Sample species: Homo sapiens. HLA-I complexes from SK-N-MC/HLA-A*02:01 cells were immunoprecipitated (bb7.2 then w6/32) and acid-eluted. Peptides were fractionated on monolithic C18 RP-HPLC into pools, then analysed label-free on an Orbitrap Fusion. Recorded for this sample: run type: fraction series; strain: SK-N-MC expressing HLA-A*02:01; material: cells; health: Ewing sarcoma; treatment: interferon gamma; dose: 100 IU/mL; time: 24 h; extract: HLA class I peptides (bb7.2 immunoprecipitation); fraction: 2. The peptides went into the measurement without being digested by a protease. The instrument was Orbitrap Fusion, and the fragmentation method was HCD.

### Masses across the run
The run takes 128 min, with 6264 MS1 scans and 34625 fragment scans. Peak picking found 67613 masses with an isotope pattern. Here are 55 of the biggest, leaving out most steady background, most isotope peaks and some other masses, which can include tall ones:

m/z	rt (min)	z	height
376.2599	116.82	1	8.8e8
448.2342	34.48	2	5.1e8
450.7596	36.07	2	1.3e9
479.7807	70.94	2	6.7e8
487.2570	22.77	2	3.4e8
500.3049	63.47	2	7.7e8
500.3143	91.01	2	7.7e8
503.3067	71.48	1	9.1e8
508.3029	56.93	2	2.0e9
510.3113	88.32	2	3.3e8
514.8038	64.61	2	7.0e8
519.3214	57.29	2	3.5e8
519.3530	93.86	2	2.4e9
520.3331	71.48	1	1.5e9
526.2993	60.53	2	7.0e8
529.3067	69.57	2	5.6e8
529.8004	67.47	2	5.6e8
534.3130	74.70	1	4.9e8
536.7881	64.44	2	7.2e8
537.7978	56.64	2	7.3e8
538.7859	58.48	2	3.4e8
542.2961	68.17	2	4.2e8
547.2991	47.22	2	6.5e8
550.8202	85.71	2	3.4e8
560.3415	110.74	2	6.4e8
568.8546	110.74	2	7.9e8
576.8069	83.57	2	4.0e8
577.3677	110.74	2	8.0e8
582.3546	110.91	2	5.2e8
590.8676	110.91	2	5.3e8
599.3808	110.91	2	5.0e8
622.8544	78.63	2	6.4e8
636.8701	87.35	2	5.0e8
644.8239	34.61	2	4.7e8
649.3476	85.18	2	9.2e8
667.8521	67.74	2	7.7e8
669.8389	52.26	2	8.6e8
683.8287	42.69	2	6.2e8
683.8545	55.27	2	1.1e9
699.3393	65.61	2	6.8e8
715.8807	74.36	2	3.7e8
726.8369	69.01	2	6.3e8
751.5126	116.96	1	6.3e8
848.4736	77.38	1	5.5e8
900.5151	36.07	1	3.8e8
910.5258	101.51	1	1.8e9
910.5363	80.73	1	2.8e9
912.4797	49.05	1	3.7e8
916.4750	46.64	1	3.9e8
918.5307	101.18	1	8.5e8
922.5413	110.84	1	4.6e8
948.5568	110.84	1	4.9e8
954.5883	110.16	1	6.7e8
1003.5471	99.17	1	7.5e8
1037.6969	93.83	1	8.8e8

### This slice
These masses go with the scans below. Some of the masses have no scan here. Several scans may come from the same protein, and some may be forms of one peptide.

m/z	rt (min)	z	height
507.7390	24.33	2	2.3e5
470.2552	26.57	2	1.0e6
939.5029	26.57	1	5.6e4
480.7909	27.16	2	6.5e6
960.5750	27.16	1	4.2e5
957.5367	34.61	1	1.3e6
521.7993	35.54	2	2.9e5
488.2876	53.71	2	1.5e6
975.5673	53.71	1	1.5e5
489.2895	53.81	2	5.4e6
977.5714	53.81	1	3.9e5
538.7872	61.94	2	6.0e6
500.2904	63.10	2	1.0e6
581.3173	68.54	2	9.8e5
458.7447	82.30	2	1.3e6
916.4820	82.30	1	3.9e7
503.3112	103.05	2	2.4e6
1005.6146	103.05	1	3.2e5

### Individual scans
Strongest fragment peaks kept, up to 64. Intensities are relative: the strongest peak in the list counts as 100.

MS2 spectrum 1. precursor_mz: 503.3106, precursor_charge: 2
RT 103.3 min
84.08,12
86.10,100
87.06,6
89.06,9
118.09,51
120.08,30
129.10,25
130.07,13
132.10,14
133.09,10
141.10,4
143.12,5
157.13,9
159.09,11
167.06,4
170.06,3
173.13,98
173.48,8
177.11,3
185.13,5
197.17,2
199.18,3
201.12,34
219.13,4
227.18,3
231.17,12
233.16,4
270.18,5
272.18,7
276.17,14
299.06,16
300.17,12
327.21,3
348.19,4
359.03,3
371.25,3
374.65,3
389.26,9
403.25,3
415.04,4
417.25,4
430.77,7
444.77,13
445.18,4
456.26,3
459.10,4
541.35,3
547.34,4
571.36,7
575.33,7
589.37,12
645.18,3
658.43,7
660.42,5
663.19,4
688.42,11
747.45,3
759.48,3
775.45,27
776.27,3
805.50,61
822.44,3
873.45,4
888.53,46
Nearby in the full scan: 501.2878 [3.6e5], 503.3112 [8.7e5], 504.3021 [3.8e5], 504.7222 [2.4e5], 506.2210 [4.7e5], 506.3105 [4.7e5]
Fragment matches: 84.08 -> immonium K-NH3 | 86.10 -> immonium L/I | 118.09 -> y1 | 120.08 -> immonium F | 159.09 -> immonium W | 173.13 -> a2 | 201.12 -> b2 | 231.17 -> y2 | 272.18 -> int IW-CO | 276.17 -> int FK | 300.17 -> int IW | 348.19 -> b3 | 389.26 -> int LFK | 403.25 -> y6²⁺ | 417.25 -> y3 | 444.77 -> b7²⁺ | 541.35 -> int KIWL | 571.36 -> b5-H2O | 575.33 -> int FKIW | 589.37 -> b5 | 658.43 -> y5 | 747.45 -> a6 | 775.45 -> b6 | 805.50 -> y6 | 888.53 -> b7
Plausible peptides:
* SLFKIWLV, 99%

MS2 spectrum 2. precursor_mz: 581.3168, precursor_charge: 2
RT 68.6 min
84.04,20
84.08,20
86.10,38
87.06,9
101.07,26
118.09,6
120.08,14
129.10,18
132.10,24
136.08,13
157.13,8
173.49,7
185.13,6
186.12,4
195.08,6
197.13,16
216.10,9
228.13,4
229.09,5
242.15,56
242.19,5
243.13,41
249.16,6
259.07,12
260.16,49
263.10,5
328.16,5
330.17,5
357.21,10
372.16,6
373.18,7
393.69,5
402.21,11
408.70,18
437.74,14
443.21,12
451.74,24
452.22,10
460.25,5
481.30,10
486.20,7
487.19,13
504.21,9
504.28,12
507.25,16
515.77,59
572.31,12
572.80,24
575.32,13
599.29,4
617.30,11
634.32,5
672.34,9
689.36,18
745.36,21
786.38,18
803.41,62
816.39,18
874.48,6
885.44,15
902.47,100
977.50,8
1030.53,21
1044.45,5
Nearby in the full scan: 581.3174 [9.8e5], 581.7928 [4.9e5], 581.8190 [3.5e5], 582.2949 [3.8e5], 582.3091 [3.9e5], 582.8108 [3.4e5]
Fragment matches: 84.04 -> immonium Q-NH3 | 84.08 -> immonium K-NH3 | 86.10 -> immonium L/I | 87.06 -> immonium N | 101.07 -> immonium Q | 120.08 -> immonium F | 132.10 -> y1 | 228.13 -> int VQ | 229.09 -> int NN | 242.15 -> y2-H2O | 242.19 -> b2 | 243.13 -> y2-NH3 | 260.16 -> y2 | 263.10 -> int DF | 328.16 -> int NNV | 357.21 -> b3 | 393.69 -> b7-NH3²⁺ | 402.21 -> b7²⁺ | 451.74 -> b8²⁺ | 504.28 -> b4 | 507.25 -> b9-NH3²⁺ | 515.77 -> b9²⁺ | 572.31 -> p-H2O²⁺ | 572.80 -> p-NH3²⁺ | 575.32 -> b5 | 672.34 -> b6-NH3 | 689.36 -> b6 | 786.38 -> b7-NH3 | 803.41 -> b7 | 874.48 -> a8 | 885.44 -> b8-NH3 | 902.47 -> b8 | 1030.53 -> b9
Plausible peptides:
* KLDFANNVQL, 99%
Likely interfering peptide: QM[+15.9949]LDIQASQL (2+, m/z 581.79): 504.21 -> b4 | 617.30 -> b5 | 745.36 -> b6 | 816.39 -> b7

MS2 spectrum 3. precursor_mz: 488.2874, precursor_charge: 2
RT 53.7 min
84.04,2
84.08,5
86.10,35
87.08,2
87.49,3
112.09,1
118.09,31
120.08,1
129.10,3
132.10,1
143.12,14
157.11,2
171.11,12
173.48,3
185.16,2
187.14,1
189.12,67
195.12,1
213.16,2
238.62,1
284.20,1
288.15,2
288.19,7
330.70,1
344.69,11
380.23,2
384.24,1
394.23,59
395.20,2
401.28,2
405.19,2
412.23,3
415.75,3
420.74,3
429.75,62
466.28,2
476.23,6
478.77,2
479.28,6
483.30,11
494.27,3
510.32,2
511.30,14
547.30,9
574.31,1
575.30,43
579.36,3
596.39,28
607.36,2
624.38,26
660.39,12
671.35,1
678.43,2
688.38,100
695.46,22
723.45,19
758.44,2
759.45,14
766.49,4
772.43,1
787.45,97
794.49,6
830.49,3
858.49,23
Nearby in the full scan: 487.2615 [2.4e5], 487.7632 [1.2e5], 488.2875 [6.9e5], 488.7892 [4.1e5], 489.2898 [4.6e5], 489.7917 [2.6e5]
Fragment matches: 86.10 -> immonium L/I | 112.09 -> immonium R-NH3 | 118.09 -> y1 | 171.11 -> y2-H2O | 185.16 -> int VL-CO | 189.12 -> y2 | 213.16 -> int VL | 238.62 -> b4²⁺ | 284.20 -> int AVL | 288.15 -> b5²⁺ | 288.19 -> y3 | 344.69 -> b6²⁺ | 394.23 -> b7²⁺ | 401.28 -> y4 | 405.19 -> b3 | 412.23 -> b4-CH4SO | 420.74 -> b8-H2O²⁺ | 429.75 -> b8²⁺ | 476.23 -> b4 | 479.28 -> p-H2O²⁺ | 511.30 -> b5-CH4SO | 547.30 -> a5 | 575.30 -> b5 | 624.38 -> b6-CH4SO | 660.39 -> a6 | 671.35 -> b6-NH3 | 688.38 -> b6 | 723.45 -> b7-CH4SO | 759.45 -> a7 | 787.45 -> b7 | 794.49 -> b8-CH4SO | 830.49 -> a8 | 858.49 -> b8
Plausible peptides:
* RM[+15.9949]TAVLVAV, 99%

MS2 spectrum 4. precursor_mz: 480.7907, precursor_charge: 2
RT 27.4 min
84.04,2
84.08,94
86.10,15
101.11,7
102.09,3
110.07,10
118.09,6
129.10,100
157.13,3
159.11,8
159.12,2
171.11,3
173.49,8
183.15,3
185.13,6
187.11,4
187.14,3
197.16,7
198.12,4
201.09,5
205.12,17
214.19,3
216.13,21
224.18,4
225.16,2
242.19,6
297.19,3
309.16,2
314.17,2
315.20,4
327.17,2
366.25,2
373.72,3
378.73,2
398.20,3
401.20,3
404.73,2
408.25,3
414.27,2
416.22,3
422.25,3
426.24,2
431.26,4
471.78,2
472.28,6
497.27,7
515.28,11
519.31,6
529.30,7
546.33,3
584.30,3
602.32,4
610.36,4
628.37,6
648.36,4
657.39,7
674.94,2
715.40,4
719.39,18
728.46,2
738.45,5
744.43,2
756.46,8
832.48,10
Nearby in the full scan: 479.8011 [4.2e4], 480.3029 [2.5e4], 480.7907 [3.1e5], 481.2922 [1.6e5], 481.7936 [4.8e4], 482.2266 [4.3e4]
Fragment matches: 84.04 -> immonium E-H2O | 84.08 -> immonium K-NH3 | 86.10 -> immonium L/I | 101.11 -> a1 | 118.09 -> y1 | 187.11 -> y2-H2O | 205.12 -> y2 | 214.19 -> a2 | 224.18 -> b2-H2O | 225.16 -> b2-NH3 | 242.19 -> b2 | 297.19 -> int SKV-H2O | 314.17 -> int LAE | 315.20 -> int SKV | 378.73 -> b7²⁺ | 401.20 -> int LAES | 414.27 -> y4-H2O | 416.22 -> int AESK | 422.25 -> b8²⁺ | 471.78 -> p-H2O²⁺ | 472.28 -> p-NH3²⁺ | 519.31 -> y5 | 529.30 -> b5 | 648.36 -> y6 | 657.39 -> b6 | 719.39 -> y7 | 738.45 -> b7-H2O | 756.46 -> b7 | 832.48 -> y8
Plausible peptides:
* KLAESKVSV, 99%

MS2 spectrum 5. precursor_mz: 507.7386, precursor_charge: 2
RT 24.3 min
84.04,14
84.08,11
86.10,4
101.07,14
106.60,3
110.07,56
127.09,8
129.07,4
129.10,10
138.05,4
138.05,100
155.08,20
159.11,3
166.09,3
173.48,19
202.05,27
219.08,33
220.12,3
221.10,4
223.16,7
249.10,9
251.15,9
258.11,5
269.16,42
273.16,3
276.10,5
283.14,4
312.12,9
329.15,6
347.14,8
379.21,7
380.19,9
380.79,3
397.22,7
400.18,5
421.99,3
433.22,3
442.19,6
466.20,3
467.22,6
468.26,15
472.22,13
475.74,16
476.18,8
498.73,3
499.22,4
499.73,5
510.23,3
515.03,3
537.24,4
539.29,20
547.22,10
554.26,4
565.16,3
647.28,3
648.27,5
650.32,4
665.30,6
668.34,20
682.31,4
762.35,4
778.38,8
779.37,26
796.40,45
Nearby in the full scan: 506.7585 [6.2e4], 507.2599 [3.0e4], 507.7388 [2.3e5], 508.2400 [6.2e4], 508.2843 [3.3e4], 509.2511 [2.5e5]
Fragment matches: 84.04 -> immonium E-H2O | 86.10 -> immonium L/I | 101.07 -> immonium Q | 110.07 -> immonium H | 155.08 -> b2-CH4SO | 219.08 -> b2 | 251.15 -> y2-H2O | 258.11 -> int QE | 269.16 -> y2 | 276.10 -> int M[+15.9949]Q | 283.14 -> b3-CH4SO | 329.15 -> int QEA | 347.14 -> b3 | 379.21 -> y3-H2O | 380.19 -> y3-NH3 | 397.22 -> y3 | 400.18 -> int QEAA | 442.19 -> b8²⁺ | 468.26 -> y4 | 472.22 -> y8²⁺ | 475.74 -> p-CH4SO²⁺ | 476.18 -> b4 | 498.73 -> p-H2O²⁺ | 499.22 -> p-NH3²⁺ | 499.73 -> p-NH3²⁺ 13C | 539.29 -> y5 | 547.22 -> b5 | 554.26 -> b6-CH4SO | 650.32 -> y6-H2O | 668.34 -> y6 | 682.31 -> b7-CH4SO | 778.38 -> y7-H2O | 779.37 -> y7-NH3 | 796.40 -> y7
Plausible peptides:
* AM[+15.9949]QEAAQHL, 99%

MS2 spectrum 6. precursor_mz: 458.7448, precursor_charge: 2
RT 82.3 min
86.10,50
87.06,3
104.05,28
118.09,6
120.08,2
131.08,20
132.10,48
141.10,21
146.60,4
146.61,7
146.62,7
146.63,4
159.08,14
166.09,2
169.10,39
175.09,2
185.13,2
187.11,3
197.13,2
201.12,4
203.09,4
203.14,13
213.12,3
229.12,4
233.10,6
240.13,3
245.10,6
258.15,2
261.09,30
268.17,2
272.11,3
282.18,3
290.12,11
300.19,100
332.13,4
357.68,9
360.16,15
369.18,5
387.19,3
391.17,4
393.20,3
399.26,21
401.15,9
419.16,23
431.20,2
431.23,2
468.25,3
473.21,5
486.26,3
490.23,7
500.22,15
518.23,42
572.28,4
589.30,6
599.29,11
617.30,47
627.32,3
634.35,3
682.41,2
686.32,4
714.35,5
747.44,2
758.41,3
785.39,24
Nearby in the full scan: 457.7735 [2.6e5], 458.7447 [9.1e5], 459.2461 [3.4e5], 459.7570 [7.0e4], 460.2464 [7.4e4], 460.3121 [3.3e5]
Fragment matches: 86.10 -> immonium L/I | 104.05 -> immonium M | 131.08 -> a2 | 132.10 -> y1 | 141.10 -> int PA-CO | 159.08 -> b2 | 169.10 -> int PA | 175.09 -> int AM-CO | 185.13 -> y2-H2O | 197.13 -> int VP | 201.12 -> int EV-CO | 203.09 -> int AM | 203.14 -> y2 | 229.12 -> int EV | 233.10 -> int ME-CO | 261.09 -> int ME | 268.17 -> int VPA | 272.11 -> b3-H2O | 282.18 -> y3-H2O | 290.12 -> b3 | 300.19 -> y3 | 332.13 -> int AME | 360.16 -> int MEV | 391.17 -> a4 | 399.26 -> y4 | 401.15 -> b4-H2O | 419.16 -> b4 | 431.20 -> int AMEV | 490.23 -> a5 | 500.22 -> b5-H2O | 518.23 -> b5 | 589.30 -> a6 | 599.29 -> b6-H2O | 617.30 -> b6 | 714.35 -> b7 | 758.41 -> y7 | 785.39 -> b8
Plausible peptides:
* SAMEVVPAL, 99%

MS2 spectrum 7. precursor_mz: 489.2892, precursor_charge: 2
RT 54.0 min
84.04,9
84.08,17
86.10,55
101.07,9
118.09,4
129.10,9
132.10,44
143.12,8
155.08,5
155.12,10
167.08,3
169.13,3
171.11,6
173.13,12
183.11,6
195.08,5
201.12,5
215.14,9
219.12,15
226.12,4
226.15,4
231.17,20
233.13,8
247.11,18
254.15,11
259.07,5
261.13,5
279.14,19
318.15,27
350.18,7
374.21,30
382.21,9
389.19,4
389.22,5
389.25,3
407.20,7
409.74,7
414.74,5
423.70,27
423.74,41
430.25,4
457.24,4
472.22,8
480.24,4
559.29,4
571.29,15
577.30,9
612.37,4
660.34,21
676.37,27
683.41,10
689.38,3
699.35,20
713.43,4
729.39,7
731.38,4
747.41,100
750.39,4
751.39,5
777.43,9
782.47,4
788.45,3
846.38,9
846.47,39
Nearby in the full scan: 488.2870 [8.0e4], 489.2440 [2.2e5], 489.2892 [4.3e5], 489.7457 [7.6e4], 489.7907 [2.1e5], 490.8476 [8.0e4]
Fragment matches: 84.08 -> immonium K-NH3 | 86.10 -> immonium L/I | 132.10 -> y1 | 143.12 -> int VA-CO | 171.11 -> int VA | 173.13 -> int LS-CO | 183.11 -> int LS-H2O | 201.12 -> int LS | 231.17 -> y2 | 233.13 -> int M[+15.9949]L-CO | 261.13 -> int M[+15.9949]L | 374.21 -> b7²⁺ | 389.22 -> b3 | 414.74 -> b8-H2O²⁺ | 423.74 -> b8²⁺ | 559.29 -> b5-H2O | 577.30 -> b5 | 612.37 -> b6-CH4SO | 676.37 -> b6 | 683.41 -> b7-CH4SO | 729.39 -> b7-H2O | 747.41 -> b7 | 782.47 -> b8-CH4SO | 846.47 -> b8
Plausible peptides:
* KM[+15.9949]LSTVAVL, 98%

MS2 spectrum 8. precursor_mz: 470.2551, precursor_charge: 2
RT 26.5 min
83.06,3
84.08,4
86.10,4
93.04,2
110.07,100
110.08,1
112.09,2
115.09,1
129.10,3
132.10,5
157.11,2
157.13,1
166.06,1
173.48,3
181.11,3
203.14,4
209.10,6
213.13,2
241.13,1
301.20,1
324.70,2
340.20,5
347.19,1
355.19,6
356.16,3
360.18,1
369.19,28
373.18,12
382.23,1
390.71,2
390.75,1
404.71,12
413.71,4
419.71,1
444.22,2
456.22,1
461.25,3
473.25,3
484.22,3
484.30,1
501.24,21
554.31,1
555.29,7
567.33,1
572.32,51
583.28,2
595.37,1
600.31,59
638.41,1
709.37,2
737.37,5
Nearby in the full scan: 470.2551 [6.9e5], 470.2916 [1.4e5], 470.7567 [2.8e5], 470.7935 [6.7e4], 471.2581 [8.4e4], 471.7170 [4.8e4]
Fragment matches: 86.10 -> immonium L/I | 110.07 -> immonium H | 112.09 -> immonium R-NH3 | 132.10 -> y1 | 181.11 -> int HA-CO | 203.14 -> y2 | 209.10 -> int HA | 241.13 -> b2-NH3 | 340.20 -> y3 | 356.16 -> b3-NH3 | 360.18 -> b7-H2O²⁺ | 369.19 -> b7²⁺ | 373.18 -> b3 | 404.71 -> b8²⁺ | 444.22 -> b4 | 461.25 -> p-H2O²⁺ | 473.25 -> a5 | 484.22 -> b5-NH3 | 501.24 -> b5 | 567.33 -> y6 | 572.32 -> a6 | 583.28 -> b6-NH3 | 600.31 -> b6 | 709.37 -> a7 | 737.37 -> b7
Plausible peptides:
* RTDAGVHAL, 99%

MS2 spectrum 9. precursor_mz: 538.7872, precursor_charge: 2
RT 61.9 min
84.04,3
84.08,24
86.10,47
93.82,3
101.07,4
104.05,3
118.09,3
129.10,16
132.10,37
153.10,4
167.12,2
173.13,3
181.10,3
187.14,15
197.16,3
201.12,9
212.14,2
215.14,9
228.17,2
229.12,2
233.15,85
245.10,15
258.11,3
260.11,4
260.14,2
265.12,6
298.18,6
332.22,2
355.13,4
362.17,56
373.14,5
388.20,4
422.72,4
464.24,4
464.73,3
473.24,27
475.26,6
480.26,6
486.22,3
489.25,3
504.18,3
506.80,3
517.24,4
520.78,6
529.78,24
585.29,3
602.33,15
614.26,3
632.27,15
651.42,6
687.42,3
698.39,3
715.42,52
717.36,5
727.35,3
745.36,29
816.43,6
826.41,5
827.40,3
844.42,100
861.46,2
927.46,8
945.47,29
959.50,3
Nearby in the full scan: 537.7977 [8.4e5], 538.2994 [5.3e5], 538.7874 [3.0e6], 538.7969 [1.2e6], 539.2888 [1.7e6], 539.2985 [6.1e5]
Fragment matches: 84.04 -> immonium E-H2O | 84.08 -> immonium K-NH3 | 86.10 -> immonium L/I | 101.07 -> immonium Q | 104.05 -> immonium M | 132.10 -> y1 | 173.13 -> int VT-CO | 201.12 -> int VT | 215.14 -> y2-H2O | 229.12 -> int DL | 233.15 -> y2 | 258.11 -> int QE | 260.11 -> int MQ | 260.14 -> b2 | 332.22 -> y3 | 355.13 -> int QED-H2O | 373.14 -> int QED | 388.20 -> b3 | 422.72 -> b7²⁺ | 464.24 -> b8-H2O²⁺ | 464.73 -> b8-NH3²⁺ | 473.24 -> b8²⁺ | 486.22 -> int QEDL | 489.25 -> a4 | 504.18 -> int MQED | 517.24 -> b4 | 529.78 -> p-H2O²⁺ | 614.26 -> b5-H2O | 632.27 -> b5 | 717.36 -> a6 | 727.35 -> b6-H2O | 745.36 -> b6 | 816.43 -> a7 | 826.41 -> b7-H2O | 827.40 -> b7-NH3 | 844.42 -> b7 | 927.46 -> b8-H2O | 945.47 -> b8
Plausible peptides:
* KMQEDLVTL, 99%

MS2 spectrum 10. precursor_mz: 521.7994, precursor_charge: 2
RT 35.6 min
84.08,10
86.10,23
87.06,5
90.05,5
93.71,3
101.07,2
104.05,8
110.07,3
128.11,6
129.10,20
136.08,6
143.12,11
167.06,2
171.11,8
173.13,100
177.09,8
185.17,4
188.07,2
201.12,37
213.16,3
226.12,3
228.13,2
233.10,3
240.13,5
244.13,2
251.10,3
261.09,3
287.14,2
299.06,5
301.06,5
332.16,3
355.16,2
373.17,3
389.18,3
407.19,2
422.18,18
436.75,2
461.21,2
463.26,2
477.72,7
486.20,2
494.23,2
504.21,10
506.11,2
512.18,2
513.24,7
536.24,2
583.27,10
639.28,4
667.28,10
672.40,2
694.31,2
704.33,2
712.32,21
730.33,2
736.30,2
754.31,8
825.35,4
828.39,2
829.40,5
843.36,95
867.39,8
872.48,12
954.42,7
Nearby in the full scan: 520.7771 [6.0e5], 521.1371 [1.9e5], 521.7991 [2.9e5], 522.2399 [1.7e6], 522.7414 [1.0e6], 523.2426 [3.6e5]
Fragment matches: 84.08 -> immonium K-NH3 | 86.10 -> immonium L/I | 101.07 -> immonium Q | 143.12 -> a2 | 171.11 -> b2 | 228.13 -> y2-H2O | 436.75 -> y8²⁺ | 463.26 -> b9²⁺ | 672.40 -> y6 | 872.48 -> y8
Plausible peptides:
* AVAEKLGQQV, 80%
Likely interfering peptide: SIMEKDYSA (2+, m/z 522.24): 90.05 -> y1 | 177.09 -> y2 | 201.12 -> b2 | 332.16 -> b3 | 461.21 -> b4 | 583.27 -> y5 | 704.33 -> b6 | 712.32 -> y6 | 843.36 -> y7 | 867.39 -> b7 | 954.42 -> b8

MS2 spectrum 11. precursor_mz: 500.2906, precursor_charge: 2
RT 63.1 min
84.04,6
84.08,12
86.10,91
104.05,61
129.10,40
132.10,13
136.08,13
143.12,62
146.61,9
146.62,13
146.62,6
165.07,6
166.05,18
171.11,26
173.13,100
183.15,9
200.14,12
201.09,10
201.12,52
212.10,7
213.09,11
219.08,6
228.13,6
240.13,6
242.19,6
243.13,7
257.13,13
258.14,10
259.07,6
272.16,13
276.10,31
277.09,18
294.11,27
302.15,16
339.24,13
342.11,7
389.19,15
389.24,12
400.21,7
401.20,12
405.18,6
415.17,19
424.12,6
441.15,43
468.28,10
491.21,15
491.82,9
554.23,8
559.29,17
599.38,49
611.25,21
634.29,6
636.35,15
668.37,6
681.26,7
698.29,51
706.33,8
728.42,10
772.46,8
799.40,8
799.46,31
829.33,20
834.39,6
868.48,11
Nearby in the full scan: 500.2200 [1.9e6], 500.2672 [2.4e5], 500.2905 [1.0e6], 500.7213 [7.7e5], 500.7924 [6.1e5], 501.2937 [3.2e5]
Fragment matches: 84.04 -> immonium E-H2O | 84.08 -> immonium K-NH3 | 86.10 -> immonium L/I | 132.10 -> y1 | 173.13 -> a2 | 201.12 -> b2 | 243.13 -> y2-H2O | 272.16 -> b3 | 339.24 -> int PLK | 389.24 -> y3 | 401.20 -> b4 | 468.28 -> int EPLK | 599.38 -> y5 | 728.42 -> y6 | 799.46 -> y7 | 868.48 -> b8
Plausible peptides:
* SLAEPLKEL, 99%

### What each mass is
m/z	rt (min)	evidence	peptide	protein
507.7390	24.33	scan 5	AM[+15.9949]QEAAQHL	PUSL1
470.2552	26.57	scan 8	RTDAGVHAL	PUSL1
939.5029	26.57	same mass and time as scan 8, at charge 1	RTDAGVHAL	PUSL1
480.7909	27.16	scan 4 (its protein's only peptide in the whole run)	KLAESKVSV	SCAF11 (rests on one peptide)
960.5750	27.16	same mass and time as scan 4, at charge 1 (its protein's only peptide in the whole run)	KLAESKVSV	SCAF11 (rests on one peptide)
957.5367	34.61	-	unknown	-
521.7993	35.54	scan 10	AVAEKLGQQV (uncertain)	APCDD1, if the peptide is right
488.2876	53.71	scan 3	RM[+15.9949]TAVLVAV	PUSL1
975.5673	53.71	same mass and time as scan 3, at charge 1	RM[+15.9949]TAVLVAV	PUSL1
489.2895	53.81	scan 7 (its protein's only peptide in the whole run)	KM[+15.9949]LSTVAVL	GTF3A (rests on one peptide)
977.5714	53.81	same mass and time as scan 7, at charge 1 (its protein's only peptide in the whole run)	KM[+15.9949]LSTVAVL	GTF3A (rests on one peptide)
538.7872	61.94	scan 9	KMQEDLVTL	CACNA2D1
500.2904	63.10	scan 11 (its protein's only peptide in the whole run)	SLAEPLKEL	ANKRD11 (rests on one peptide)
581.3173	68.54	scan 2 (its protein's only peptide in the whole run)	KLDFANNVQL	INSIG1 (rests on one peptide)
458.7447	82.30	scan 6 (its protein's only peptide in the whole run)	SAMEVVPAL	FBXO21 (rests on one peptide)
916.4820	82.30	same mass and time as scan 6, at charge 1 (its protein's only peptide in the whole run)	SAMEVVPAL	FBXO21 (rests on one peptide)
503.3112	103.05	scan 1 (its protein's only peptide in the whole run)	SLFKIWLV	KLHDC10 (rests on one peptide)
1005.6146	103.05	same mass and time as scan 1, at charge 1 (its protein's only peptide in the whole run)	SLFKIWLV	KLHDC10 (rests on one peptide)

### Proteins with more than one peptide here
- Scans 3, 5 and 8: 3 peptides of tRNA pseudouridine synthase-like 1 (PUSL1, Q8N0Z8). These scans cover residues 64-72, 164-172 and 236-244 of its 303 residues.